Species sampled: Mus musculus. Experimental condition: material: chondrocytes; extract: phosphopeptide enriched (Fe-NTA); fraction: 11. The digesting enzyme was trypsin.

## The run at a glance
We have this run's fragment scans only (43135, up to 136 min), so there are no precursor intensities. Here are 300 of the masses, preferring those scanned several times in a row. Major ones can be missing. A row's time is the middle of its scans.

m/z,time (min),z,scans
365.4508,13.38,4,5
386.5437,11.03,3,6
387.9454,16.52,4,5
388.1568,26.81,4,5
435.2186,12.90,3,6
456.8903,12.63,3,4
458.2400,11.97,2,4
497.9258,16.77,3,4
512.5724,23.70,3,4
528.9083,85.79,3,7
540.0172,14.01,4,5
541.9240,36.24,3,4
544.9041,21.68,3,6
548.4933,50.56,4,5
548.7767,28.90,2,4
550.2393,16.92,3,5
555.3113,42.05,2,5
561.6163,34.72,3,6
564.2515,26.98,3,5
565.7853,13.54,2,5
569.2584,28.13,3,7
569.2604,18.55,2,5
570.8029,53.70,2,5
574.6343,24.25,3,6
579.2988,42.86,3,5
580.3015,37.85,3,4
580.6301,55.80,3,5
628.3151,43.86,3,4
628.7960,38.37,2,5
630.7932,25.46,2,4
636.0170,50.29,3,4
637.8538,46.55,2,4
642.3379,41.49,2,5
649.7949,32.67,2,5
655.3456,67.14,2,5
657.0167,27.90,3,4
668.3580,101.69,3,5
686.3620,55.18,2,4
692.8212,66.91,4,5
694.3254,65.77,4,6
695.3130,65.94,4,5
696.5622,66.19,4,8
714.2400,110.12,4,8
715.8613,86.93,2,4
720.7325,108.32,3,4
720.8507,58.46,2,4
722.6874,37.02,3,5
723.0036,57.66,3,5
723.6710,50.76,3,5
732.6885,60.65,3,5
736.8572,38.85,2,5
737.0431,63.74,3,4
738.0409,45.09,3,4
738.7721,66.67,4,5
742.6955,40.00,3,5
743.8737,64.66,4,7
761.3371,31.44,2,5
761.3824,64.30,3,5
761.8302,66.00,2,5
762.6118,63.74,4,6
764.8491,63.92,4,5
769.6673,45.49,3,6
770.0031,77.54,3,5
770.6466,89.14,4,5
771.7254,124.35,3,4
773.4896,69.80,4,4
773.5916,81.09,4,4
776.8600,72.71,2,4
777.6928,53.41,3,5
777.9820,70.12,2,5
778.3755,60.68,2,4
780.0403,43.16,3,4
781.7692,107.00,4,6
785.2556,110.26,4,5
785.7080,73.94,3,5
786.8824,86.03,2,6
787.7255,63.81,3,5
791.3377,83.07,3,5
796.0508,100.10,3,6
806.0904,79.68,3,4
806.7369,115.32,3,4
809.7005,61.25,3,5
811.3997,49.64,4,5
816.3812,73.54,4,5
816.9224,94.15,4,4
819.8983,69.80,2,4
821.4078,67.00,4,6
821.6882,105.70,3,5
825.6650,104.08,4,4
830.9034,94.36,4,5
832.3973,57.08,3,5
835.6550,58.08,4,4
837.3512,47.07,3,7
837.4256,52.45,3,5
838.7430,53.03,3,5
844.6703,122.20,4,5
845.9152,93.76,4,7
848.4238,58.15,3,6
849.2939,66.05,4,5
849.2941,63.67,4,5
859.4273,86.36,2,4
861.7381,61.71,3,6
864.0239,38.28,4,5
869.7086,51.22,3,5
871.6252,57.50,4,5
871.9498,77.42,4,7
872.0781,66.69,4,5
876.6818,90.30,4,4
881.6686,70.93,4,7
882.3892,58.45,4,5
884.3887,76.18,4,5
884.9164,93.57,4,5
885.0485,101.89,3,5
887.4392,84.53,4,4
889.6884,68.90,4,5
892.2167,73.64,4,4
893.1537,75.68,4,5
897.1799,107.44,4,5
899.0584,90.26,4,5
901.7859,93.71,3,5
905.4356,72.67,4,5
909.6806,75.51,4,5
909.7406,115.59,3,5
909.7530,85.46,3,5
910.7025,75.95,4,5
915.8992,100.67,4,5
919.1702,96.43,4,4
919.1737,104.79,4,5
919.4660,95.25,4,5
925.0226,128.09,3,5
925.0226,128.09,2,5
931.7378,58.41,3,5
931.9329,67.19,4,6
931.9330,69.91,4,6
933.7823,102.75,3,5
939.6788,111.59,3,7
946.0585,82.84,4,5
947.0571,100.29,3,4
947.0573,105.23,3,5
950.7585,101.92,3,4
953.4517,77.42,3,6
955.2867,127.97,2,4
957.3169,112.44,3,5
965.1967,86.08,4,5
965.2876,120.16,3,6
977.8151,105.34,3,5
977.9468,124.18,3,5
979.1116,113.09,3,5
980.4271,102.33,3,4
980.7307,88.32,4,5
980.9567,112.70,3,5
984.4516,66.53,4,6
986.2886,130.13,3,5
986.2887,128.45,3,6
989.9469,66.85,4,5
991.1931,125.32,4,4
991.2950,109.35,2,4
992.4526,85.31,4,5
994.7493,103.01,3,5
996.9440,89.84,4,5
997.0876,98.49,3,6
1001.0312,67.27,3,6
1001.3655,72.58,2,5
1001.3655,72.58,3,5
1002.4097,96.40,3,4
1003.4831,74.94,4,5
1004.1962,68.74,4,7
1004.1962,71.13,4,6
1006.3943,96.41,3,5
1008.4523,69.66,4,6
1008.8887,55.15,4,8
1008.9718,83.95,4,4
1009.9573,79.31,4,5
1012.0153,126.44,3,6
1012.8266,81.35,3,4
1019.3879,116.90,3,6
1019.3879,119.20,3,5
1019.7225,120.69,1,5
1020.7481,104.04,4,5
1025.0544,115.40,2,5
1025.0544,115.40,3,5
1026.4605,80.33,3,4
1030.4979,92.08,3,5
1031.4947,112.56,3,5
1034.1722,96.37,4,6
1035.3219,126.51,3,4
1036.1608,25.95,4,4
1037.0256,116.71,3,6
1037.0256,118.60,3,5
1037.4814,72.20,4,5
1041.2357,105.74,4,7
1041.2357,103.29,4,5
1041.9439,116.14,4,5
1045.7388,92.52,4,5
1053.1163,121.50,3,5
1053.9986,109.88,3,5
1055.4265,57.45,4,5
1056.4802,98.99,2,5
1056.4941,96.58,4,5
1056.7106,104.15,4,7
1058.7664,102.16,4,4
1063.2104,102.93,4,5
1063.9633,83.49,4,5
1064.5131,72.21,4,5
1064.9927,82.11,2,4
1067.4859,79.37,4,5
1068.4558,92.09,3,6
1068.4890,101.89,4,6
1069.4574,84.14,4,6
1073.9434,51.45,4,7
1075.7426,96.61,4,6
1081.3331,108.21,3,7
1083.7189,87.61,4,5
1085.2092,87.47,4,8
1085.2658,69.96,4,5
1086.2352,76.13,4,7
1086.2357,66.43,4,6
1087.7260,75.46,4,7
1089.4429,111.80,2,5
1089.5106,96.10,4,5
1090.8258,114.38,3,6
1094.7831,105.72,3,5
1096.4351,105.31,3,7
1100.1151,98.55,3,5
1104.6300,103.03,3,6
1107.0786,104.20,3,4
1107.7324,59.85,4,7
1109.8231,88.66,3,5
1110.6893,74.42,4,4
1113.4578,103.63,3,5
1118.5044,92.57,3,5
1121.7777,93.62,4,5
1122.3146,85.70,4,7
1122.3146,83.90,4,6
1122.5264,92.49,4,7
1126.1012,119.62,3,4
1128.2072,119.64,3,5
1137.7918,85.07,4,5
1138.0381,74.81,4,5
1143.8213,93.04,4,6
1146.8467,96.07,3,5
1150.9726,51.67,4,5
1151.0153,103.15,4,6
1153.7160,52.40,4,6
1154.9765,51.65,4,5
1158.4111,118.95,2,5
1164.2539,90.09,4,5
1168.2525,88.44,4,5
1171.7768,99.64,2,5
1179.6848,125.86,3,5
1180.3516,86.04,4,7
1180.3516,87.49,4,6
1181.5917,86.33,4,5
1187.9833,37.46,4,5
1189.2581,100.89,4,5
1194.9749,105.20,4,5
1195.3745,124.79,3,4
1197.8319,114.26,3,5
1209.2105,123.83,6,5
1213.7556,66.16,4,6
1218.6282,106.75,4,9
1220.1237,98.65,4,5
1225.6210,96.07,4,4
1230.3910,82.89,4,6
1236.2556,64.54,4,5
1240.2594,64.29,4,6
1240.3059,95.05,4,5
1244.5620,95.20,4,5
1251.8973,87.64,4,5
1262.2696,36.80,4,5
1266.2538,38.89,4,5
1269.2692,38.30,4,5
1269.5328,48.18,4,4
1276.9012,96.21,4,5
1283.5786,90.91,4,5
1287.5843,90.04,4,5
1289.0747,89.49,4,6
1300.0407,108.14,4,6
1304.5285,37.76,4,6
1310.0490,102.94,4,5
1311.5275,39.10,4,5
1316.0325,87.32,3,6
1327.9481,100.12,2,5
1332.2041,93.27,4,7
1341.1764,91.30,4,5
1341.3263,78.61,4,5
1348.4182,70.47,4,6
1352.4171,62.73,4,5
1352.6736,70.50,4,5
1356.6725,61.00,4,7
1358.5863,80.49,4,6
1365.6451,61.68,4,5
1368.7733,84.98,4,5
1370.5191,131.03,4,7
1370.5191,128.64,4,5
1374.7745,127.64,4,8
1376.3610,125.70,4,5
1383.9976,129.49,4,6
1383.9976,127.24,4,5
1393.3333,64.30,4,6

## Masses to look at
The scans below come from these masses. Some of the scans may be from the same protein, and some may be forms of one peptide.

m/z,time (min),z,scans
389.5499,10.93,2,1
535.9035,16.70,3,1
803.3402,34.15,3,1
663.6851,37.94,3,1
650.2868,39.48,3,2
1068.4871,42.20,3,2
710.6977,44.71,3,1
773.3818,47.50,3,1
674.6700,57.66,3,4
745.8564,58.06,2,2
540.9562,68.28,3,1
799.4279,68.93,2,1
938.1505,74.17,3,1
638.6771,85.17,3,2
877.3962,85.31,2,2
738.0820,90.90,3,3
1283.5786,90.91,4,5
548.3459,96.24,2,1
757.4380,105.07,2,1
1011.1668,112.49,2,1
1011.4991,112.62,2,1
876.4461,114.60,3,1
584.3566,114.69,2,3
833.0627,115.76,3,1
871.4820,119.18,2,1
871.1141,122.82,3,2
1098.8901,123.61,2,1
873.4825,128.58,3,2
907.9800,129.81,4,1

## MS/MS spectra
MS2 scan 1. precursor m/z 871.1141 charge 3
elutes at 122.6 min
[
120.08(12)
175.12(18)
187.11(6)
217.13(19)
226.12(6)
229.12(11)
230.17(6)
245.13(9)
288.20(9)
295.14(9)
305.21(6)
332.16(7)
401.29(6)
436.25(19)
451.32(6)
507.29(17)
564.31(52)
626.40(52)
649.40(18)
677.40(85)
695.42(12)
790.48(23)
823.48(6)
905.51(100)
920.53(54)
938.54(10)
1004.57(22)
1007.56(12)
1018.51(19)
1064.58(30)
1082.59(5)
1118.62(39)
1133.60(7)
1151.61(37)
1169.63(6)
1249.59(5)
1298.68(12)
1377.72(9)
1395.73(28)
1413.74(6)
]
Peak labels: 175.12 y(1) +R | 288.20 y(2) +I | 401.29 y(3) +L | 626.40 y(5) +PQ | 1018.51 y(8) +PQS(+79.97) | 1249.59 y(11) +SGS | 436.25 b(1) +(+304.21)-M | 507.29 b(2) +A | 564.31 b(3) +G | 677.40 b(4) +I | 790.48 b(5) +L | 905.51 b(6) +D | 1004.57 b(7) +V | 1118.62 b(8) +N | 695.42 y(6)-H3PO4 | 823.48 y(7)-H3PO4 | 920.53 y(8)-H3PO4 | 1007.56 y(9)-H3PO4 | 1064.58 y(10)-H3PO4 | 1151.61 y(11)-H3PO4 | 1298.68 y(12)-H3PO4 | 1395.73 y(13)-H3PO4 | 649.40 a(4) | 217.13 internal-PF-CO | 226.12 internal-PQ | 229.12 internal-LD | 245.13 internal-PF | 332.16 internal-PFS | 120.08 imm. F | 305.21 tag ion
Sequence: (+304.21)-MAGILDVNPFSGSPQS(+79.97)PQLIR [secure, 99%]
Source protein: Nucleoporin NDC1 (Ndc1, Q8VCB1)

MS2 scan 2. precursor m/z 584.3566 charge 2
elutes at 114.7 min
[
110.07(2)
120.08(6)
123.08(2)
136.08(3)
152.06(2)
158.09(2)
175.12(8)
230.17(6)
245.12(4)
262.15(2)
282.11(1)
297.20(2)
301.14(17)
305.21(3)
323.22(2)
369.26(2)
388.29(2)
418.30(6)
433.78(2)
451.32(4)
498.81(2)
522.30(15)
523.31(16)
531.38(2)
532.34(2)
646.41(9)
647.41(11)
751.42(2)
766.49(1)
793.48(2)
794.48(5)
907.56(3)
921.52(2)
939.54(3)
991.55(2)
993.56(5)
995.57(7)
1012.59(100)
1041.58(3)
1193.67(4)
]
Peak labels: 175.12 y(1) +R | 262.15 y(2) +S | 522.30 y(4) +FL | 418.30 b(1) +(+304.21)-L | 531.38 b(2) +L | 646.41 b(3) +D | 793.48 b(4) +F | 158.09 y(1)-NH3 | 245.12 y(2)-NH3 | 120.08 imm. F | 305.21 tag ion
Sequence: (+304.21)-LLDFLSR [secure, 99%]
Source protein: Collagen alpha-3(VI) chain (Col6a3, E9PWQ3) (or a close relative)

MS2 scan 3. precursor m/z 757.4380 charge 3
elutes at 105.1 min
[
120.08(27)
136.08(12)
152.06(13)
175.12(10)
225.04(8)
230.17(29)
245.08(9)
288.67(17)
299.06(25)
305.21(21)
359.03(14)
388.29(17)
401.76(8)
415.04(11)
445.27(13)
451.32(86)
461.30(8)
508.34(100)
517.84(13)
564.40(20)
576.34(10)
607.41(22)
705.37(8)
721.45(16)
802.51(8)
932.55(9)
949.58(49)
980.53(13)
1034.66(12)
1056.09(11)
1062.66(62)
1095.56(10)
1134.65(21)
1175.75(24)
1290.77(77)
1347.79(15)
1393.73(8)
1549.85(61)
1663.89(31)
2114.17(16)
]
Peak labels: 451.32 y(1) +K(+304.21) | 508.34 y(2) +G | 607.41 y(3) +V | 721.45 y(4) +N | 980.53 y(7) +GSD | 1095.56 y(8) +D | 576.34 b(2) +(+304.21)-RD | 288.67 b(2)(2+) | 802.51 b(4) +II | 401.76 b(4)(2+) | 949.58 b(5) +F | 1062.66 b(6) +L | 1175.75 b(7) +L | 1290.77 b(8) +D | 1347.79 b(9) +G | 1549.85 b(11) +SD | 1663.89 b(12) +N | 932.55 b(5)-NH3 | 1034.66 a(6) | 120.08 imm. F | 305.21 tag ion
Sequence: (+304.21)-RDIIFLLDGSDNVGK(+304.21) [secure, 99%]
Source protein: Collagen alpha-3(VI) chain (Col6a3, E9PWQ3)

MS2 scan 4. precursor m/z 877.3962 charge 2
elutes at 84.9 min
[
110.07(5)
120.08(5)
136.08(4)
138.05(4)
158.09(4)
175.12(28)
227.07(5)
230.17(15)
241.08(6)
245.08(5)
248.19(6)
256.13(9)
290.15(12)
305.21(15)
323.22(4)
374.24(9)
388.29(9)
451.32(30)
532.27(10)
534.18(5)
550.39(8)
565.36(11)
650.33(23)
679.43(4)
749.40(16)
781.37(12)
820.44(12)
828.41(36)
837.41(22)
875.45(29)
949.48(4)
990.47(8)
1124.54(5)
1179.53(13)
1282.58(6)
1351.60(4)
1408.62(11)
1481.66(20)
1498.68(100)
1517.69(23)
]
Peak labels: 175.12 y(1) +R | 290.15 y(2) +D | 532.27 y(4) +LE | 875.45 y(7) +LTE | 990.47 y(8) +D | 1282.58 y(10) +YE | 158.09 y(1)-NH3 | 781.37 b(4)-H3PO4 | 1124.54 b(7)-H3PO4 | 828.41 p-H3PO4(2+) | 136.08 imm. Y | 305.21 tag ion
Sequence: (+304.21)-S(+79.97)YEDLTELEDR [secure, 99%]
Source protein: Vacuolar fusion protein MON1 homolog A (Mon1a, Q6PDG8)

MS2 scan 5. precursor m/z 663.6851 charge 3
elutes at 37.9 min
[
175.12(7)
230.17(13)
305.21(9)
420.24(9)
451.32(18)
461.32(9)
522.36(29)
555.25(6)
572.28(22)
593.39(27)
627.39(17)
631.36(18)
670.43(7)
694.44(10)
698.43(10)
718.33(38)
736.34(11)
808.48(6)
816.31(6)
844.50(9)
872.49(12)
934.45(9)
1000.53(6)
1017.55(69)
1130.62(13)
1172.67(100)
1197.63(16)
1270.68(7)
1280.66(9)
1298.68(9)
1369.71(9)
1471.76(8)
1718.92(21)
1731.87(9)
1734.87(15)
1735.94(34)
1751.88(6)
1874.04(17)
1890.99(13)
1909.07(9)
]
Peak labels: 451.32 y(1) +K(+304.21) | 522.36 y(2) +A | 593.39 y(3) +A | 694.44 y(4) +T | 808.48 y(5) +N | 461.32 b(1) +(+304.21)-R | 627.39 b(3)-H2O | 698.43 b(4)-H2O | 872.49 b(6)-H3PO4 | 1197.63 b(9)-H3PO4 | 1298.68 b(10)-H3PO4 | 1369.71 b(11)-H3PO4 | 305.21 tag ion
Sequence: (+304.21)-RPSASS(+79.97)PNNTAAK(+304.21) [favoured, 70%]; (+304.21)-RPS(+79.97)ASSPNNTAAK(+304.21) [outside chance, 15%]; (+304.21)-RPSAS(+79.97)SPNNTAAK(+304.21) [outside chance, 15%]
The fragments leave the site open.
Source protein: Lysine-specific demethylase PHF2 (Phf2, Q9WTU0)

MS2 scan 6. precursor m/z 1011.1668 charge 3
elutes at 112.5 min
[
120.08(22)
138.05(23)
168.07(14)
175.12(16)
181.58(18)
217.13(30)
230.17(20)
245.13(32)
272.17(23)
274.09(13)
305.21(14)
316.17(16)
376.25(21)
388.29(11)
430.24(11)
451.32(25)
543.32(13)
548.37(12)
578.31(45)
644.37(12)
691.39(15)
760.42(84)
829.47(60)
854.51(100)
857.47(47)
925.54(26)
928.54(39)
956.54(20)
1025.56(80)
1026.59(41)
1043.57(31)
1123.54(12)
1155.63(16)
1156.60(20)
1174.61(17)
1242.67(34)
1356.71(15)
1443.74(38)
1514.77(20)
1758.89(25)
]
Peak labels: 175.12 y(1) +R | 272.17 y(2) +P | 430.24 y(4) +AS | 543.32 y(5) +L | 644.37 y(6) +T | 854.51 y(8) +PL | 925.54 y(9) +A | 1026.59 y(10) +T | 1155.63 y(11) +E | 1242.67 y(12) +S | 1356.71 y(13) +N | 1443.74 y(14) +S | 1514.77 y(15) +A | 1758.89 y(17) +PF | 376.25 b(1) +(+304.21)-A | 578.31 b(3) +SD | 691.39 b(4) +L | 760.42 b(5)-H3PO4 | 857.47 b(6)-H3PO4 | 956.54 b(7)-H3PO4 | 1043.57 b(8)-H3PO4 | 1123.54 b(8)-H2O | 1174.61 b(9)-H3PO4 | 217.13 internal-PF-CO | 245.13 internal-PF | 316.17 internal-PFA | 120.08 imm. F | 305.21 tag ion
Sequence: (+304.21)-ASDLS(+79.97)PVSMPFASNSETAPLTLASPR isolated at M+1 [secure, 99%]
Source protein: Ankyrin repeat and KH domain containing 1 (Ankhd1, E9PUR0)

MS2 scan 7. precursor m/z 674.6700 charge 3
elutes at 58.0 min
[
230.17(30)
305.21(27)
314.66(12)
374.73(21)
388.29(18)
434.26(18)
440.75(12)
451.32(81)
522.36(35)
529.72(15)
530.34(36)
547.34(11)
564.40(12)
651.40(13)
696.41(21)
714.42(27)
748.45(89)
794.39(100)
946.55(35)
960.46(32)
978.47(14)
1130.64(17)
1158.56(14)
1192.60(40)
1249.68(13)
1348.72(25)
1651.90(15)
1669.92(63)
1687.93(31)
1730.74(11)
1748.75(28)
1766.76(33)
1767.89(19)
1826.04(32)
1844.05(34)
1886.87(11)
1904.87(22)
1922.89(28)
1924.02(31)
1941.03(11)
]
Peak labels: 451.32 y(1) +K(+304.21) | 522.36 y(2) +A | 651.40 y(3) +E | 748.45 y(4) +P | 374.73 y(4)(2+) | 946.55 y(6) +PT | 1130.64 y(8) +PS | 314.66 b(2)(2+) +(+304.21)-RS(+79.97) | 530.34 b(2)-H3PO4 | 794.39 b(4)-H3PO4 | 978.47 b(6)-H3PO4 | 529.72 b(6)-H2O(2+) | 305.21 tag ion
Sequence: (+304.21)-RS(+79.97)PS(+79.97)PSPTPEAK(+304.21) [favoured, 65%]; (+304.21)-RS(+79.97)PSPS(+79.97)PTPEAK(+304.21) [outside chance, 30%]
The fragments leave the site open.
Source protein: SWI/SNF complex subunit SMARCC2 (Smarcc2, Q6PDG5)

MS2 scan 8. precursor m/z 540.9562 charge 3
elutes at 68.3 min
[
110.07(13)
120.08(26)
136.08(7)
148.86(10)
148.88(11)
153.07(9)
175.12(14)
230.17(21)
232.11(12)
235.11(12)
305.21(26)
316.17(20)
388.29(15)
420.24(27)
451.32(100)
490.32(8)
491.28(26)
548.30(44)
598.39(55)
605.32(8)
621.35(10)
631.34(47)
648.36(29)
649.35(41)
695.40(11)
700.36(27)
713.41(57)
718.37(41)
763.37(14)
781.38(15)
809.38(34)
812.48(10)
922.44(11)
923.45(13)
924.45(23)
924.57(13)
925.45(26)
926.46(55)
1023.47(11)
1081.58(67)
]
Peak labels: 451.32 y(1) +K(+304.21) | 598.39 y(2) +F | 713.41 y(3) +D | 812.48 y(4) +V | 420.24 b(1) +(+304.21)-D | 491.28 b(2) +A | 548.30 b(3) +G | 649.35 b(4) +T | 809.38 b(5) +C(+57.02) | 1023.47 b(7) +VD | 695.40 y(3)-H2O | 631.34 b(4)-H2O | 621.35 a(4) | 781.38 a(5) | 120.08 imm. F | 305.21 tag ion
Sequence: (+304.21)-DAGTC(+57.02)VDFK(+304.21) [secure, 99%]
Source protein: Collagen alpha-3(VI) chain (Col6a3, E9PWQ3)

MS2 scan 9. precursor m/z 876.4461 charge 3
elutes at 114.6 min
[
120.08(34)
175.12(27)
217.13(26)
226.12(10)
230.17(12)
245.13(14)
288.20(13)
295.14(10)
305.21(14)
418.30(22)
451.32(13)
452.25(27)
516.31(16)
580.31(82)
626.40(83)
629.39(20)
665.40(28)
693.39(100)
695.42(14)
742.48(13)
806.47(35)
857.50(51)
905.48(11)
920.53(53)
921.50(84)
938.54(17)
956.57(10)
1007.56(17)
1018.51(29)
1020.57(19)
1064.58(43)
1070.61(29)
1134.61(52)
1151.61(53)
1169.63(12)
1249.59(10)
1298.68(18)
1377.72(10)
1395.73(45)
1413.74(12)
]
Compared with scan 1, this peptide measures about 16.00 Da heavier. The peaks in common include that scan's y(1), y(2), y(5), y(8) and y(11). Shifted by that mass: that scan's b(1) to 452.25, b(3) to 580.31, b(4) to 693.39, b(5) to 806.47, b(6) to 921.50.
Peak labels: 175.12 y(1) +R | 288.20 y(2) +I | 626.40 y(5) +PQL | 1018.51 y(8) +PQS(+79.97) | 1249.59 y(11) +SGS | 452.25 b(1) +(+304.21)-M(+15.99) | 580.31 b(3) +AG | 693.39 b(4) +I | 806.47 b(5) +L | 921.50 b(6) +D | 1020.57 b(7) +V | 1134.61 b(8) +N | 695.42 y(6)-H3PO4 | 920.53 y(8)-H3PO4 | 1007.56 y(9)-H3PO4 | 1064.58 y(10)-H3PO4 | 1151.61 y(11)-H3PO4 | 1298.68 y(12)-H3PO4 | 1395.73 y(13)-H3PO4 | 516.31 b(3)-CH4SO | 629.39 b(4)-CH4SO | 742.48 b(5)-CH4SO | 857.50 b(6)-CH4SO | 956.57 b(7)-CH4SO | 1070.61 b(8)-CH4SO | 665.40 a(4) | 217.13 internal-PF-CO | 226.12 internal-PQ | 245.13 internal-PF | 120.08 imm. F | 305.21 tag ion
Sequence: (+304.21)-M(+15.99)AGILDVNPFSGSPQS(+79.97)PQLIR [secure, 99%]
Source protein: Nucleoporin NDC1 (Ndc1, Q8VCB1)

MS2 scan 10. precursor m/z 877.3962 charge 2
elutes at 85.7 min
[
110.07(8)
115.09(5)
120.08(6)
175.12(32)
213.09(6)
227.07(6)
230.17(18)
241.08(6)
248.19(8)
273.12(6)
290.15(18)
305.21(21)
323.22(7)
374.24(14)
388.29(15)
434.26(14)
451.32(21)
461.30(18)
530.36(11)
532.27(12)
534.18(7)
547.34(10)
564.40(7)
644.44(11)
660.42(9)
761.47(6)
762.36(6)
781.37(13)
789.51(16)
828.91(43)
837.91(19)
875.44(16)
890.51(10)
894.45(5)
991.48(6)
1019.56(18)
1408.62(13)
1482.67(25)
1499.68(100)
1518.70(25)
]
Same precursor as scan 4. The peaks in common include that scan's y(1), y(2), y(4) and y(7).
Peak labels: 175.12 y(1) +R | 290.15 y(2) +D | 532.27 y(4) +LE | 762.36 y(6) +TE | 875.44 y(7) +L | 273.12 y(2)-NH3 | 781.37 b(4)-H3PO4 | 894.45 b(5)-H3PO4 | 305.21 tag ion
Sequence: (+304.21)-S(+79.97)YEDLTELEDR [secure, 99%]
Source protein: Vacuolar fusion protein MON1 homolog A (Mon1a, Q6PDG8)

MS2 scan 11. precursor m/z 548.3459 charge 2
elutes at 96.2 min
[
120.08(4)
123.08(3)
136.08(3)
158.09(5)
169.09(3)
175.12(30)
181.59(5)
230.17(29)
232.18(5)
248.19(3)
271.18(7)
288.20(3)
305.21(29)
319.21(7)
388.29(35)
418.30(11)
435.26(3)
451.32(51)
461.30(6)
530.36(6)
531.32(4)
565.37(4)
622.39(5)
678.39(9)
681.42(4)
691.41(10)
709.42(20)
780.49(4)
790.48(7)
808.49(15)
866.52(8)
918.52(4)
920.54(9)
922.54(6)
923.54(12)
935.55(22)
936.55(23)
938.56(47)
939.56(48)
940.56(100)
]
Peak labels: 175.12 y(1) +R | 288.20 y(2) +L | 531.32 y(5) +GSV | 678.39 y(6) +F | 418.30 b(1) +(+304.21)-L | 565.37 b(2) +F | 622.39 b(3) +G | 709.42 b(4) +S | 808.49 b(5) +V | 158.09 y(1)-NH3 | 271.18 y(2)-NH3 | 691.41 b(4)-H2O | 790.48 b(5)-H2O | 681.42 a(4) | 780.49 a(5) | 120.08 imm. F | 305.21 tag ion
Sequence: (+304.21)-LFGSVLR [secure, 99%]
Source protein: Cartilage-associated protein (Crtap, Q9CYD3)

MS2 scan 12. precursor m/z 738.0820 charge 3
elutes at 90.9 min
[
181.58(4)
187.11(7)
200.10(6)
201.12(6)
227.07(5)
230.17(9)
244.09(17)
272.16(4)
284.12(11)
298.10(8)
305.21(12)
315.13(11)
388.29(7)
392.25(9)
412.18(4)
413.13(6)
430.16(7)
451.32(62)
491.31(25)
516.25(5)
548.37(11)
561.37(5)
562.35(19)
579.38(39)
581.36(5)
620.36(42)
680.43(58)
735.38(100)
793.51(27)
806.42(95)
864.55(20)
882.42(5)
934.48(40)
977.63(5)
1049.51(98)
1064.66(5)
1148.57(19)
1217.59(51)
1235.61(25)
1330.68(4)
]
Peak labels: 451.32 y(1) +K(+304.21) | 579.38 y(2) +Q | 680.43 y(3) +T | 793.51 y(4) +L | 864.55 y(5) +A | 977.63 y(6) +L | 1064.66 y(7) +S | 392.25 b(1) +(+304.21)-S | 491.31 b(2) +V | 620.36 b(3) +E | 735.38 b(4) +D | 806.42 b(5) +A | 934.48 b(6) +Q | 1049.51 b(7) +D | 1148.57 b(8) +V | 1235.61 b(9) +S | 561.37 y(2)-H2O | 562.35 y(2)-NH3 | 1217.59 b(9)-H2O | 1330.68 b(10)-H2O | 187.11 internal-VS | 200.10 internal-AQ | 201.12 internal-SL | 244.09 internal-QD | 272.16 internal-SLA | 315.13 internal-DAQ | 430.16 internal-DAQD | 305.21 tag ion
Sequence: (+304.21)-SVEDAQDVSLALTQK(+304.21) [secure, 99%]
Source protein: Collagen alpha-3(VI) chain (Col6a3, E9PWQ3)

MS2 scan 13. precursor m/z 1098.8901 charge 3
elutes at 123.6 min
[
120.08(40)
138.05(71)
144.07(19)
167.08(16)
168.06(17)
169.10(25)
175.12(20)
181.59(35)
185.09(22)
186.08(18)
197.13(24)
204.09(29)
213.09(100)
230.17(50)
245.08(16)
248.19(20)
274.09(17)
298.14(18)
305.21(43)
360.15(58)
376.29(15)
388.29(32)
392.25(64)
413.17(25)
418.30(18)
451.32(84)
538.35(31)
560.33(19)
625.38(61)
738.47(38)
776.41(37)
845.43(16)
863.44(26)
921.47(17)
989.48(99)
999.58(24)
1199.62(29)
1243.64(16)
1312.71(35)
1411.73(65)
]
Peak labels: 451.32 y(1) +K(+304.21) | 538.35 y(2) +S | 625.38 y(3) +S | 738.47 y(4) +L | 999.58 y(7) +GGF | 1243.64 y(9) +EN(+0.98) | 1411.73 y(11) +PA | 392.25 b(1) +(+304.21)-S | 560.33 b(3) +PA | 776.41 b(5) +SE | 863.44 b(6) +S | 845.43 b(6)-H2O | 989.48 b(8)-H3PO4 | 1199.62 b(10)-H3PO4 | 1312.71 b(11)-H3PO4 | 169.10 internal-PA | 185.09 internal-PD-CO | 213.09 internal-PD | 245.08 internal-EN(+0.98) | 298.14 internal-PAE | 360.15 internal-PDF | 413.17 internal-PAEN(+0.98) | 120.08 imm. F | 305.21 tag ion
Sequence: (+304.21)-SPASESGS(+79.97)PLLPDFLPAEN(+0.98)GGFLSSK(+304.21) isolated at M+1 [probable, 90%]
Source protein: Bridge-like lipid transfer protein family member 3B (Bltp3b, A2RSJ4)

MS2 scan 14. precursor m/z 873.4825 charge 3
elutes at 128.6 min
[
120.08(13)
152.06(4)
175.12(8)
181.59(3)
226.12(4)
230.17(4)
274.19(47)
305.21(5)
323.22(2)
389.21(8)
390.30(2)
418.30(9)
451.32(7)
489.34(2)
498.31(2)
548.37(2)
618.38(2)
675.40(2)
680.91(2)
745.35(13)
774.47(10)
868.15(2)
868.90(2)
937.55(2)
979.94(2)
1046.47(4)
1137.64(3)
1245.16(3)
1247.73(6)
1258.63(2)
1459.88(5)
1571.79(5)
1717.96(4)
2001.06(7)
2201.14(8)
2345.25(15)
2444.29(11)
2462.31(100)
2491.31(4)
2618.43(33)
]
Peak labels: no assignments
Sequence: no confident match

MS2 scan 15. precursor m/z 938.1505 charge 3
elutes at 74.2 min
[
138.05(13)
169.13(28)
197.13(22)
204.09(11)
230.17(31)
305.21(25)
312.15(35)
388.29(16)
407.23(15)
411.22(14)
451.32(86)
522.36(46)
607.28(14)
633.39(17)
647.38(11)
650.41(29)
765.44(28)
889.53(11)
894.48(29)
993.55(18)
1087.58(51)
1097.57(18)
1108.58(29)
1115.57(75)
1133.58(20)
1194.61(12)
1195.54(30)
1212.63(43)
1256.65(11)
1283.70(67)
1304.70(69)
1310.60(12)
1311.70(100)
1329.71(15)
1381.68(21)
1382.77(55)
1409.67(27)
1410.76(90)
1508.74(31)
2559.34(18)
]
Peak labels: 451.32 y(1) +K(+304.21) | 522.36 y(2) +A | 650.41 y(3) +Q | 765.44 y(4) +D | 894.48 y(5) +E | 993.55 y(6) +V | 1108.58 y(7) +D | 1304.70 y(9) +PV | 647.38 b(3) +(+304.21)-GRE | 607.28 b(8)(2+) | 1310.60 b(9) +P | 1409.67 b(10) +V | 1508.74 b(11) +V | 633.39 y(3)-NH3 | 407.23 b(5)-H3PO4(2+) | 1115.57 b(8)-H3PO4 | 1195.54 b(8)-H2O | 1212.63 b(9)-H3PO4 | 1311.70 b(10)-H3PO4 | 1410.76 b(11)-H3PO4 | 1381.68 a(10) | 169.13 internal-PV-CO | 197.13 internal-PV | 312.15 internal-PVD | 411.22 internal-VPVD | 305.21 tag ion
Sequence: (+304.21)-GREPS(+79.97)SSQPVVPVDVEDQAK(+304.21) [probable, 95%]
Source protein: Pre-B-cell leukemia transcription factor-interacting protein 1 (Pbxip1, Q3TVI8)

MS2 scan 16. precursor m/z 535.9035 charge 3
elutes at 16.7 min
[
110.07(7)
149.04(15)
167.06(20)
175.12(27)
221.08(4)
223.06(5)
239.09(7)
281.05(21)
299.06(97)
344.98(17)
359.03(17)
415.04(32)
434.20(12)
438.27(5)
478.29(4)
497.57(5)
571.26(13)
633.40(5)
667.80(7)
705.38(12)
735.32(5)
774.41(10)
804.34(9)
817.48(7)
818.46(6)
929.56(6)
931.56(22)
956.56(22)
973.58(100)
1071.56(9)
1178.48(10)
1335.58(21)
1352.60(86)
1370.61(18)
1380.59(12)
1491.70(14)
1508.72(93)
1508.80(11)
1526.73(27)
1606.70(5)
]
Peak labels: 175.12 y(1) +R | 434.20 y(4) +GSD | 571.26 y(5) +H | 705.38 b(3) +(+304.21)-ERD | 774.41 b(4)-H2O | 110.07 imm. H
Sequence: (+304.21)-ERDSY(+79.97)HGSDR [favoured, 65%]; (+304.21)-ERDS(+79.97)YHGSDR [outside chance, 20%]
The fragments leave the site open.
Source protein: RNA-binding motif protein, X-linked 2 (Rbmx2, Q8R0F5)

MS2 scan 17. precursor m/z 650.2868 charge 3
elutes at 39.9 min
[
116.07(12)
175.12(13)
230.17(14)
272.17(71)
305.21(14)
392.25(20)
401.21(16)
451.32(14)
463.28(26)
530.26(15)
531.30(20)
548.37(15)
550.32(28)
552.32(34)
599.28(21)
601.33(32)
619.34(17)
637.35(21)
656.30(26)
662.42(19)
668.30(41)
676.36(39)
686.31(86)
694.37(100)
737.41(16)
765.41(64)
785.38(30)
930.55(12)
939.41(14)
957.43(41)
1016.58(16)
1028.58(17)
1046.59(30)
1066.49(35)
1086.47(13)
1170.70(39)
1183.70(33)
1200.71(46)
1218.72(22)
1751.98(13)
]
Peak labels: 116.07 y(1) +P | 401.21 y(3) +RE | 530.26 y(4) +E | 392.25 b(1) +(+304.21)-S | 463.28 b(2) +A | 550.32 b(3) +S | 637.35 b(4) +S | 694.37 b(5) +G | 765.41 b(6) +A | 1066.49 b(9) +EGD | 599.28 y(5)-H3PO4 | 686.31 y(6)-H3PO4 | 785.38 y(7)-H3PO4 | 957.43 y(9)-H3PO4 | 1086.47 y(10)-H3PO4 | 619.34 b(4)-H2O | 676.36 b(5)-H2O | 737.41 a(6) | 305.21 tag ion
Sequence: (+304.21)-SASSGAEGDVSS(+79.97)EREP [probable, 90%]; (+304.21)-SASSGAEGDVS(+79.97)SEREP [outside chance, 5%]
The fragments leave the site open.
Source protein: D-aminoacyl-tRNA deacylase 1 (Dtd1, Q9DD18)

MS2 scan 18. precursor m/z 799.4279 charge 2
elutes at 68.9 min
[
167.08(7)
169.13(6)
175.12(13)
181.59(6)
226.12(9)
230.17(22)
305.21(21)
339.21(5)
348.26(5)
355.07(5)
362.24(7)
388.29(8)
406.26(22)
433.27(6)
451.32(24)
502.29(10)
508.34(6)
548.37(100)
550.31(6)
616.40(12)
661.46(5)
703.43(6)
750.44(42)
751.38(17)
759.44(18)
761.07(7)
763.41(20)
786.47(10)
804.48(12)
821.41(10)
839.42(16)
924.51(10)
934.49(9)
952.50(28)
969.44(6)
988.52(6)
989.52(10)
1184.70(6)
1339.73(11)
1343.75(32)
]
Peak labels: 451.32 y(1) +K(+304.21) | 548.37 y(2) +P | 661.46 y(3) +I | 362.24 b(1) +(+304.21)-G | 433.27 b(2) +A | 502.29 b(3)-H3PO4 | 839.42 b(6)-H3PO4 | 952.50 b(7)-H3PO4 | 750.44 p-H3PO4(2+) | 305.21 tag ion
Sequence: (+304.21)-GAS(+79.97)YSSIPK(+304.21) [uncertain, 60%]; (+304.21)-GASYSS(+79.97)IPK(+304.21) [outside chance, 20%]; (+304.21)-GASYS(+79.97)SIPK(+304.21) [outside chance, 10%]
The fragments leave the site open.
Source protein: Filamin-C (Flnc, Q8VHX6)

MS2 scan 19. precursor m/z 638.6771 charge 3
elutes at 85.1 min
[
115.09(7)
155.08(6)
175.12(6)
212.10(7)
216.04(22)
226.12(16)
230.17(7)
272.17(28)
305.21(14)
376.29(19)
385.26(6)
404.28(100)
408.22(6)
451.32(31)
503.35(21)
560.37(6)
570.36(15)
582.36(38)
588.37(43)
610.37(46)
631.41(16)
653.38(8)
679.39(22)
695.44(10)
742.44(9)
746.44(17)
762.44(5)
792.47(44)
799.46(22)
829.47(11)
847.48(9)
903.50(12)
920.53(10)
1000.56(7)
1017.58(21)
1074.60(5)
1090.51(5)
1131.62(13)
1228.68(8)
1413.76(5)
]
Peak labels: 175.12 y(1) +R | 272.17 y(2) +P | 385.26 y(3) +L | 610.37 y(5) +PQ | 404.28 b(1) +(+304.21)-V | 588.37 b(3) +PS | 742.44 b(5) +PG | 799.46 b(6) +G | 679.39 y(6)-H3PO4 | 792.47 y(7)-H3PO4 | 920.53 y(8)-H3PO4 | 1017.58 y(9)-H3PO4 | 1074.60 y(10)-H3PO4 | 1131.62 y(11)-H3PO4 | 1228.68 y(12)-H3PO4 | 570.36 b(3)-H2O | 376.29 a(1) | 560.37 a(3) | 155.08 internal-PG | 212.10 internal-PGG | 226.12 internal-PQ | 305.21 tag ion
Sequence: (+304.21)-VPSPGGPQLS(+79.97)PQLPR [secure, 99%]
Source protein: Nck-associated protein 5-like (Nckap5l, Q6GQX2)

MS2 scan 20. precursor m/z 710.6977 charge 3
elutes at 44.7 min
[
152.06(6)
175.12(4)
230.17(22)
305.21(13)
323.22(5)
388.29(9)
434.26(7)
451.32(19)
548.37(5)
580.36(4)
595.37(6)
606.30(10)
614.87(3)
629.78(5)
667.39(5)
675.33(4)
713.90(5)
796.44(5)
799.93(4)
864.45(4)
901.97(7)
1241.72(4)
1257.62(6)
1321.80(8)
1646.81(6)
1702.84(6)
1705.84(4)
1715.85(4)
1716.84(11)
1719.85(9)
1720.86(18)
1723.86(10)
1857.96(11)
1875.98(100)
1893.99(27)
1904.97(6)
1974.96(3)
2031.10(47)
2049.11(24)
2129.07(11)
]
Peak labels: 451.32 y(1) +K(+304.21) | 580.36 y(2) +E | 667.39 y(3) +S | 796.44 y(4) +E | 614.87 y(5)(2+) +K(+304.21) | 434.26 b(1) +(+304.21)-E | 606.30 b(3) +GD | 713.90 y(7)-H3PO4(2+) | 799.93 y(9)-H3PO4(2+) | 675.33 b(4)-H3PO4 | 305.21 tag ion
Sequence: (+304.21)-EGDS(+79.97)EK(+304.21)ESEK(+304.21) [probable, 90%]
Source protein: SWI/SNF complex subunit SMARCC2 (Smarcc2, Q6PDG5)

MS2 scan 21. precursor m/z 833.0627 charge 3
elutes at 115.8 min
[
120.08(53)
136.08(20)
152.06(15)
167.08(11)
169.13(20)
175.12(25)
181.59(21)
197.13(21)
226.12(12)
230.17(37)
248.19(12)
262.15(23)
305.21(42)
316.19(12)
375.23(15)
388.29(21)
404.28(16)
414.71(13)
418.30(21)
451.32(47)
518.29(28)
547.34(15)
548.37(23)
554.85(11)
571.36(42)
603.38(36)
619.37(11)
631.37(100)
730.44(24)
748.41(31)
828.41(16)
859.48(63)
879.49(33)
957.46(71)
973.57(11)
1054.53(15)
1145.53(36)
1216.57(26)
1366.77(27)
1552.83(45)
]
Peak labels: 175.12 y(1) +R | 262.15 y(2) +S | 375.23 y(3) +L | 571.36 y(5) +PV | 828.41 b(5) | 957.46 b(6) +E | 1145.53 y(12)-H3PO4 | 1216.57 y(13)-H3PO4 | 518.29 b(3)-H3PO4 | 631.37 b(4)-H3PO4 | 730.44 b(5)-H3PO4 | 859.48 b(6)-H3PO4 | 169.13 internal-PV-CO | 197.13 internal-PV | 305.21 tag ion
Sequence: (+304.21)-SGS(+79.97)IVELLAGGGSSC(+57.02)S(+79.97)PVLSR [uncertain, 55%]; (+304.21)-S(+79.97)GSIVELLAGGGSSC(+57.02)S(+79.97)PVLSR [outside chance, 15%]; (+304.21)-SGS(+79.97)IVELLAGGGSS(+79.97)C(+57.02)SPVLSR [outside chance, 10%]; (+304.21)-SGS(+79.97)IVELLAGGGS(+79.97)SC(+57.02)SPVLSR [outside chance, 10%]
The fragments leave the site open.
Source protein: Huntingtin (Htt, P42859)

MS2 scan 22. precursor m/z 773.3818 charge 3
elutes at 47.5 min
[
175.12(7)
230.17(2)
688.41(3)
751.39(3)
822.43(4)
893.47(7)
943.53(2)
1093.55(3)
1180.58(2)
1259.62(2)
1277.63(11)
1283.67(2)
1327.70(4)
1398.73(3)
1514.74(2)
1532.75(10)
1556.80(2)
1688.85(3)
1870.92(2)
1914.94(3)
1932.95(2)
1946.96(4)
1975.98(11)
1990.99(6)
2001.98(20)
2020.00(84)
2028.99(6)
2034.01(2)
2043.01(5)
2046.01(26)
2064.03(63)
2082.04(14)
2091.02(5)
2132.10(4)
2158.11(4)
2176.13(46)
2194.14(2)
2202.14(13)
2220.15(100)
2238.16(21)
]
Peak labels: 175.12 y(1) +R | 751.39 y(7) | 822.43 y(8) +A | 893.47 y(9) +A | 1093.55 y(11) +AE | 1180.58 y(12) +S | 1277.63 y(13) +P | 1532.75 y(16) +PGT | 1688.85 y(17) +R | 1259.62 y(13)-H2O | 1514.74 y(16)-H2O | 688.41 b(4)-H3PO4 | 943.53 b(7)-H3PO4 | 1327.70 b(11)-H3PO4 | 1398.73 b(12)-H3PO4 | 1556.80 b(14)-H3PO4 | 1932.95 b(18)-H3PO4
Sequence: (+304.21)-GTS(+79.97)RPGTPSAEAASTSSTLR [uncertain, 50%]; (+304.21)-GT(+79.97)SRPGTPSAEAASTSSTLR [outside chance, 30%]; (+304.21)-GTSRPGT(+79.97)PSAEAASTSSTLR [outside chance, 15%]
The fragments leave the site open.
Source protein: General transcription factor IIF subunit 1 (Gtf2f1, Q3THK3)

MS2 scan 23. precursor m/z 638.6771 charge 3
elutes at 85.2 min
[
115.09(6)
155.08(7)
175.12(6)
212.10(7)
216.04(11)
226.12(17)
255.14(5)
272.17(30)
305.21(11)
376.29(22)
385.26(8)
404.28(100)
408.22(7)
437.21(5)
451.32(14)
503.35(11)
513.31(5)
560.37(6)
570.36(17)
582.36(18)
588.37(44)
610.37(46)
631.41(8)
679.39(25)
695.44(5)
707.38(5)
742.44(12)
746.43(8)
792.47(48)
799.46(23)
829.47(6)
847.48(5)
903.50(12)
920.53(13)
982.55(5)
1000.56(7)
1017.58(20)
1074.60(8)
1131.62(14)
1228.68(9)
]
Same precursor as scan 19 and at about the same time. The peaks in common include scan 19's b(1), b(3), b(5), b(6), y(1), y(2), y(3) and y(5).
Peak labels: 175.12 y(1) +R | 272.17 y(2) +P | 385.26 y(3) +L | 513.31 y(4) +Q | 610.37 y(5) +P | 404.28 b(1) +(+304.21)-V | 588.37 b(3) +PS | 742.44 b(5) +PG | 799.46 b(6) +G | 255.14 y(2)-NH3 | 679.39 y(6)-H3PO4 | 792.47 y(7)-H3PO4 | 437.21 y(7)-NH3(2+) | 920.53 y(8)-H3PO4 | 1017.58 y(9)-H3PO4 | 1074.60 y(10)-H3PO4 | 1131.62 y(11)-H3PO4 | 1228.68 y(12)-H3PO4 | 570.36 b(3)-H2O | 376.29 a(1) | 560.37 a(3) | 155.08 internal-PG | 212.10 internal-PGG | 226.12 internal-PQ | 305.21 tag ion
Sequence: (+304.21)-VPSPGGPQLS(+79.97)PQLPR [secure, 99%]
Source protein: Nck-associated protein 5-like (Nckap5l, Q6GQX2)

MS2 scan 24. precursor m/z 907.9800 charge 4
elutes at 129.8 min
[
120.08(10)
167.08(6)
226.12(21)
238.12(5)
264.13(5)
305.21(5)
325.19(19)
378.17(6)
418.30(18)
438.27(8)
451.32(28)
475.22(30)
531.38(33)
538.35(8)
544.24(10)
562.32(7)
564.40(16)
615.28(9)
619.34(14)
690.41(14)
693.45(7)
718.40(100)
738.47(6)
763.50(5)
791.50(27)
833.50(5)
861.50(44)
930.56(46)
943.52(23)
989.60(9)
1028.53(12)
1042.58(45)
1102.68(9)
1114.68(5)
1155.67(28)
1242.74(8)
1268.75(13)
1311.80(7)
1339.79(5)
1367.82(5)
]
Peak labels: 451.32 y(1) +K(+304.21) | 564.40 y(2) +L | 693.45 y(3) +E | 1028.53 y(6) +PS(+79.97)A | 562.32 b(3) +(+304.21)-AAD | 619.34 b(4) +G | 718.40 b(5) +V | 943.52 b(7) +PQ | 1042.58 b(8) +V | 1155.67 b(9) +I | 1268.75 b(10) +I | 1367.82 b(11) +V | 833.50 y(5)-H3PO4 | 930.56 y(6)-H3PO4 | 1114.68 y(8)-H3PO4 | 690.41 a(5) | 226.12 internal-PQ | 325.19 internal-VPQ | 438.27 internal-PQVI | 120.08 imm. F | 305.21 tag ion
Sequence: (+304.21)-AADGVPQVIIVLTDGQSEDGFALPS(+79.97)AELK(+304.21) [secure, 99%]
Source protein: Collagen alpha-3(VI) chain (Col6a3, E9PWQ3)

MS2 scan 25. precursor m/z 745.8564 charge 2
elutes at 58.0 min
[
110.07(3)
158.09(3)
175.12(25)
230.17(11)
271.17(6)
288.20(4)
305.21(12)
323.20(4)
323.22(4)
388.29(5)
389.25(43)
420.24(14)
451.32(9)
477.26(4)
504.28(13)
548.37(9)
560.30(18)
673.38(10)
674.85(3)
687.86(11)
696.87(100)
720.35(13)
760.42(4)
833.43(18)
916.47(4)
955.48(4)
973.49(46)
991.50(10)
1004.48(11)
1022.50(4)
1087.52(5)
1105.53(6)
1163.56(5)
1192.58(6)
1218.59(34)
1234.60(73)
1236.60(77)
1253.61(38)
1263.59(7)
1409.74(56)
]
Peak labels: 175.12 y(1) +R | 288.20 y(2) +I | 389.25 y(3) +T | 504.28 y(4) +D | 720.35 y(6) +SE | 833.43 y(7) +I | 420.24 b(1) +(+304.21)-D | 477.26 b(2) +G | 158.09 y(1)-NH3 | 271.17 y(2)-NH3 | 916.47 y(8)-H3PO4 | 973.49 y(9)-H3PO4 | 560.30 b(3)-H3PO4 | 673.38 b(4)-H3PO4 | 760.42 b(5)-H3PO4 | 1004.48 b(7)-H3PO4 | 1105.53 b(8)-H3PO4 | 696.87 p-H3PO4(2+) | 305.21 tag ion
Sequence: (+304.21)-DGT(+79.97)ISEDTIR [secure, 99%]
Source protein: Tumor susceptibility gene 101 protein (Tsg101, Q61187)

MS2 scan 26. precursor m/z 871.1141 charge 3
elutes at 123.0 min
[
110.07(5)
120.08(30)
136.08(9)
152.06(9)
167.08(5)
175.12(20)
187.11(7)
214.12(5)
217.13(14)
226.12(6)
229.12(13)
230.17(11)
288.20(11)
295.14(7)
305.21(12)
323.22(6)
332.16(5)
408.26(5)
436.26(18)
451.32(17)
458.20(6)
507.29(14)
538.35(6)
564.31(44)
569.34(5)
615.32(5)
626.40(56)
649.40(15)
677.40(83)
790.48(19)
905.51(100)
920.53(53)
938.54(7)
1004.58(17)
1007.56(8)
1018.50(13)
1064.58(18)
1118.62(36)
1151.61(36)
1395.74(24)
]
The same precursor as scan 1 and at about the same time. Recurring here: scan 1's b(5), b(6), b(7), b(8), y(1), y(2), y(5) and y(8).
Peak labels: 175.12 y(1) +R | 288.20 y(2) +I | 626.40 y(5) +PQL | 1018.50 y(8) +PQS(+79.97) | 436.26 b(1) +(+304.21)-M | 507.29 b(2) +A | 564.31 b(3) +G | 677.40 b(4) +I | 790.48 b(5) +L | 905.51 b(6) +D | 1004.58 b(7) +V | 1118.62 b(8) +N | 920.53 y(8)-H3PO4 | 1007.56 y(9)-H3PO4 | 1064.58 y(10)-H3PO4 | 1151.61 y(11)-H3PO4 | 1395.74 y(13)-H3PO4 | 408.26 a(1) | 649.40 a(4) | 214.12 internal-VN | 226.12 internal-PQ | 229.12 internal-LD | 332.16 internal-PFS | 120.08 imm. F | 305.21 tag ion
Sequence: (+304.21)-MAGILDVNPFSGSPQS(+79.97)PQLIR [secure, 98%]
Source protein: Nucleoporin NDC1 (Ndc1, Q8VCB1)

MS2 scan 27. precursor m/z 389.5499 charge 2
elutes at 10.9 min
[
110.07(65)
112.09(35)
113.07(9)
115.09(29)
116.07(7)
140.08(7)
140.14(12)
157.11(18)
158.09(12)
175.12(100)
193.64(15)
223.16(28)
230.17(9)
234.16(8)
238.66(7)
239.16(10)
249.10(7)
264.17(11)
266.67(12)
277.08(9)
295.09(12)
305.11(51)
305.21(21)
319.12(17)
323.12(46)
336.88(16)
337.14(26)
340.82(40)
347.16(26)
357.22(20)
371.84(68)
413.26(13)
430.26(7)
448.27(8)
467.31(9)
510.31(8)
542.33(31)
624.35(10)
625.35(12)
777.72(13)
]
Peak labels: no assignments
Sequence: unknown

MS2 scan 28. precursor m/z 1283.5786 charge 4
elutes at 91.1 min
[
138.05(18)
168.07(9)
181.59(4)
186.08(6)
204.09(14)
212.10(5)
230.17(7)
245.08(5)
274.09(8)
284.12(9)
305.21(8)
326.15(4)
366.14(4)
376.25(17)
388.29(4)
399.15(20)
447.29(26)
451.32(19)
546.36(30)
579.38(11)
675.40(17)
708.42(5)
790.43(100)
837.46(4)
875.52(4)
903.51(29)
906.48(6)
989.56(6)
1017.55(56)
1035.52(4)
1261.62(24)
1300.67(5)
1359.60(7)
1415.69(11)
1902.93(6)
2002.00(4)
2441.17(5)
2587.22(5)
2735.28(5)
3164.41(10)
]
Peak labels: 451.32 y(1) +K(+304.21) | 579.38 y(2) +Q | 708.42 y(3) +E | 837.46 y(4) +E | 1359.60 y(8) | 376.25 b(1) +(+304.21)-A | 447.29 b(2) +A | 546.36 b(3) +V | 675.40 b(4) +E | 790.43 b(5) +D | 903.51 b(6) +I | 1017.55 b(7) +N | 1300.67 b(10) +PAD | 1415.69 b(11) +D | 906.48 y(5)-H3PO4 | 1035.52 y(6)-H3PO4 | 1261.62 y(8)-H3PO4 | 1902.93 y(13)-H3PO4 | 2002.00 y(14)-H3PO4 | 2735.28 y(20)-H3PO4 | 875.52 a(6) | 989.56 a(7) | 212.10 internal-NP | 245.08 internal-ED | 284.12 internal-PAD | 326.15 internal-PNN | 399.15 internal-PADD | 305.21 tag ion
Sequence: (+304.21)-AAVEDINPADDPNNQGEDEFEEAEQVREENLPEES(+79.97)EEQK(+304.21) [secure, 99%]
Source protein: Golgi integral membrane protein 4 (Golim4, Q8BXA1)

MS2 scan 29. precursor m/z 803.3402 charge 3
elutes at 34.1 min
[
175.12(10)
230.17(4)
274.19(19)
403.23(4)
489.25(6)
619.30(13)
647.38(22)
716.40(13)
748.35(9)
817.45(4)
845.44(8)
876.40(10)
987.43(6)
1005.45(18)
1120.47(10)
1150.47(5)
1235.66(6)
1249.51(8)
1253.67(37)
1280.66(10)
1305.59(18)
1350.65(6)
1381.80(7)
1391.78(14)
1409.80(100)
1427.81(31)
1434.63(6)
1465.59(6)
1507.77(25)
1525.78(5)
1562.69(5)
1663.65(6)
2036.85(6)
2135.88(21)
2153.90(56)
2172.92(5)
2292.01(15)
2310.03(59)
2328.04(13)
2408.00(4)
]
Peak labels: 175.12 y(1) +R | 274.19 y(2) +V | 403.23 y(3) +E | 619.30 y(5) +SE | 748.35 y(6) +E | 876.40 y(7) +Q | 1005.45 y(8) +E | 1120.47 y(9) +D | 1249.51 y(10) +E | 1465.59 y(12) +SE | 647.38 b(3) +(+304.21)-RAD | 987.43 y(8)-H2O | 1663.65 y(14)-H3PO4 | 716.40 b(4)-H3PO4 | 845.44 b(5)-H3PO4 | 1305.59 b(9)-H3PO4 | 1434.63 b(10)-H3PO4 | 1562.69 b(11)-H3PO4 | 2036.85 b(15)-H3PO4 | 2408.00 p
Sequence: (+304.21)-RADS(+79.97)ESEEDEQESEEVR [probable, 90%]; (+304.21)-RADSES(+79.97)EEDEQESEEVR [outside chance, 5%]
The fragments leave the site open.
Source protein: Splicing factor C9orf78 homolog (Q3TQI7)

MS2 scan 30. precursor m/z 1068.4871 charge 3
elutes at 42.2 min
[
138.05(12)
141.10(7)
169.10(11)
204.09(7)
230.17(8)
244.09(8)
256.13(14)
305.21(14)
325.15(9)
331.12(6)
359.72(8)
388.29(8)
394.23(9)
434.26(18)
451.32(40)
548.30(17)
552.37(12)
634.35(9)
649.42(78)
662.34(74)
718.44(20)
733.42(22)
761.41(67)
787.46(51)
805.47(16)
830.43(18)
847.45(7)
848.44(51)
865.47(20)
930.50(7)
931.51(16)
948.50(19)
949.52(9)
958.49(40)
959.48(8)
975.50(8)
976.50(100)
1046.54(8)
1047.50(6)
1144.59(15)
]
Peak labels: no assignments
Sequence: none found

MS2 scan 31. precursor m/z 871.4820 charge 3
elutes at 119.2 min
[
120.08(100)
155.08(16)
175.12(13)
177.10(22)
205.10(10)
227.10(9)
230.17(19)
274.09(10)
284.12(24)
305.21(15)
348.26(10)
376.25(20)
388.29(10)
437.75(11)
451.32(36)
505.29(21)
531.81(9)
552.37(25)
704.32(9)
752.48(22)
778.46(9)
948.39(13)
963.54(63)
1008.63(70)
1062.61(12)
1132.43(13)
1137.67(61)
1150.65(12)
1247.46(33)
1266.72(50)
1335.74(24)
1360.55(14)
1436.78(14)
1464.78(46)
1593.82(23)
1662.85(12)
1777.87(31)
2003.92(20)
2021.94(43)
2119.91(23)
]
Peak labels: 451.32 y(1) +K(+304.21) | 552.37 y(2) +T | 752.48 y(4) +SL | 376.25 b(1) +(+304.21)-A | 778.46 b(5) | 963.54 b(7) +NA | 1062.61 b(8) +V | 348.26 a(1) | 305.21 tag ion
Sequence: (+304.21)-ATTLSNAVSSLAS(+79.97)TGLSLTK(+304.21) isolated at M+2 [outside chance, 35%]; (+304.21)-ATTLSNAVSSLAST(+79.97)GLSLTK(+304.21) isolated at M+2 [outside chance, 25%]; (+304.21)-ATTLSNAVSS(+79.97)LASTGLSLTK(+304.21) isolated at M+2 [outside chance, 15%]; (+304.21)-ATTLSNAVS(+79.97)SLASTGLSLTK(+304.21) isolated at M+2 [outside chance, 10%]
The fragments leave the site open.
Source protein: Phosphatidylinositol-binding clathrin assembly protein (Picalm, Q7M6Y3)

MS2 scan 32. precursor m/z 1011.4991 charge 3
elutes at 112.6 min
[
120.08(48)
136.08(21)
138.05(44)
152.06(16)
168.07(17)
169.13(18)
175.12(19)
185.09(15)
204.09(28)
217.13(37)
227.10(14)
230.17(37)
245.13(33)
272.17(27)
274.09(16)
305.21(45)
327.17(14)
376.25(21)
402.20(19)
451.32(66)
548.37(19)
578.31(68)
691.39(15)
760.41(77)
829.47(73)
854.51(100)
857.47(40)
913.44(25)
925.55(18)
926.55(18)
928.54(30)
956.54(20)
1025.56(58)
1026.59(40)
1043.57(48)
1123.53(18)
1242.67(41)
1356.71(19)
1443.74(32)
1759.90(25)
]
Peak labels: 175.12 y(1) +R | 272.17 y(2) +P | 854.51 y(8) | 925.55 y(9) +A | 1026.59 y(10) +T | 1242.67 y(12) +SE | 1356.71 y(13) +N | 1443.74 y(14) +S | 376.25 b(1) +(+304.21)-A | 578.31 b(3) +SD | 691.39 b(4) +L | 760.41 b(5)-H3PO4 | 857.47 b(6)-H3PO4 | 956.54 b(7)-H3PO4 | 1043.57 b(8)-H3PO4 | 1123.53 b(8)-H2O | 185.09 internal-SP | 217.13 internal-PF-CO | 245.13 internal-PF | 120.08 imm. F | 305.21 tag ion | 926.55 y(9)+i
Sequence: (+304.21)-ASDLS(+79.97)PVSMPFASNSETAPLTLASPR isolated at M+2 [secure, 99%]
Source protein: Ankyrin repeat and KH domain containing 1 (Ankhd1, E9PUR0)

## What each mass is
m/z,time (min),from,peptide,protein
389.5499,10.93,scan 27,unknown,-
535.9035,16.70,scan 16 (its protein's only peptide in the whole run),(+304.21)-ERDSY(+79.97)HGSDR (site uncertain),Rbmx2 (rests on one peptide)
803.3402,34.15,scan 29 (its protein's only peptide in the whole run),(+304.21)-RADS(+79.97)ESEEDEQESEEVR (site uncertain),Splicing factor C9orf78 homolog (Q3TQI7) (rests on one peptide)
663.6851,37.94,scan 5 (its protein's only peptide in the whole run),(+304.21)-RPSASS(+79.97)PNNTAAK(+304.21) (site uncertain),Phf2 (rests on one peptide)
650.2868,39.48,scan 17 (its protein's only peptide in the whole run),(+304.21)-SASSGAEGDVSS(+79.97)EREP (site uncertain),Dtd1 (rests on one peptide)
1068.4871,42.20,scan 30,unknown,-
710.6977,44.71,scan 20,(+304.21)-EGDS(+79.97)EK(+304.21)ESEK(+304.21),Smarcc2
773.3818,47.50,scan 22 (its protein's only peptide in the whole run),(+304.21)-GTS(+79.97)RPGTPSAEAASTSSTLR (site uncertain),Gtf2f1 (rests on one peptide)
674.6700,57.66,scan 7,(+304.21)-RS(+79.97)PS(+79.97)PSPTPEAK(+304.21) (site uncertain),Smarcc2
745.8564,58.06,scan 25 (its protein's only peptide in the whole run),(+304.21)-DGT(+79.97)ISEDTIR,Tsg101 (rests on one peptide)
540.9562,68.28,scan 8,(+304.21)-DAGTC(+57.02)VDFK(+304.21),Col6a3
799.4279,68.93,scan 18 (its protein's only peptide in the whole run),(+304.21)-GAS(+79.97)YSSIPK(+304.21) (site uncertain),Flnc (rests on one peptide)
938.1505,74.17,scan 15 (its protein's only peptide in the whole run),(+304.21)-GREPS(+79.97)SSQPVVPVDVEDQAK(+304.21),Pbxip1 (rests on one peptide)
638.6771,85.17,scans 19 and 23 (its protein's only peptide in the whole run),(+304.21)-VPSPGGPQLS(+79.97)PQLPR,Nckap5l (rests on one peptide)
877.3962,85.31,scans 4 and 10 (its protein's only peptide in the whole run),(+304.21)-S(+79.97)YEDLTELEDR,Mon1a (rests on one peptide)
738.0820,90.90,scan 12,(+304.21)-SVEDAQDVSLALTQK(+304.21),Col6a3
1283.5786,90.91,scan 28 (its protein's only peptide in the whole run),(+304.21)-AAVEDINPADDPNNQGEDEFEEAEQVREENLPEES(+79.97)EEQK(+304.21),Golim4 (rests on one peptide)
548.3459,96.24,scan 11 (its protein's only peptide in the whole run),(+304.21)-LFGSVLR,Crtap (rests on one peptide)
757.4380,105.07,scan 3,(+304.21)-RDIIFLLDGSDNVGK(+304.21),Col6a3
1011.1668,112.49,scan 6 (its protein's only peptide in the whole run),(+304.21)-ASDLS(+79.97)PVSMPFASNSETAPLTLASPR isolated at M+1,Ankhd1 (rests on one peptide)
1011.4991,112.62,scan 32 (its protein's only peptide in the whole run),(+304.21)-ASDLS(+79.97)PVSMPFASNSETAPLTLASPR isolated at M+2,Ankhd1 (rests on one peptide)
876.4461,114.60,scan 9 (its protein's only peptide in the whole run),(+304.21)-M(+15.99)AGILDVNPFSGSPQS(+79.97)PQLIR,Ndc1 (rests on one peptide)
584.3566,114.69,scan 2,(+304.21)-LLDFLSR,Col6a3 (or a close relative)
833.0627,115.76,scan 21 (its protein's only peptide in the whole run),(+304.21)-SGS(+79.97)IVELLAGGGSSC(+57.02)S(+79.97)PVLSR (site uncertain),Htt (rests on one peptide)
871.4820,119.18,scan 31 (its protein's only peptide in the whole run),(+304.21)-ATTLSNAVSSLAS(+79.97)TGLSLTK(+304.21) isolated at M+2 (site uncertain),Picalm (rests on one peptide)
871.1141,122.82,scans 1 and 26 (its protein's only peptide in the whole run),(+304.21)-MAGILDVNPFSGSPQS(+79.97)PQLIR,Ndc1 (rests on one peptide)
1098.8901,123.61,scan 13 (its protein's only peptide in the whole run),(+304.21)-SPASESGS(+79.97)PLLPDFLPAEN(+0.98)GGFLSSK(+304.21) isolated at M+1,Bltp3b (rests on one peptide)
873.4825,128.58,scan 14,unknown,-
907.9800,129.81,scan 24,(+304.21)-AADGVPQVIIVLTDGQSEDGFALPS(+79.97)AELK(+304.21),Col6a3

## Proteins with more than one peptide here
- Scans 2, 3, 8, 12 and 24: 5 peptides of Collagen alpha-3(VI) chain (Col6a3, E9PWQ3). These scans cover residues 137-165, 637-651, 1752-1766, 2695-2701 and 3233-3241 of its 3284 residues. 1 of the peptides could also come from a close relative.
- Scans 7 and 20: 2 peptides of SWI/SNF complex subunit SMARCC2 (Smarcc2, Q6PDG5). These scans cover residues 301-312 and 803-812 of its 1213 residues.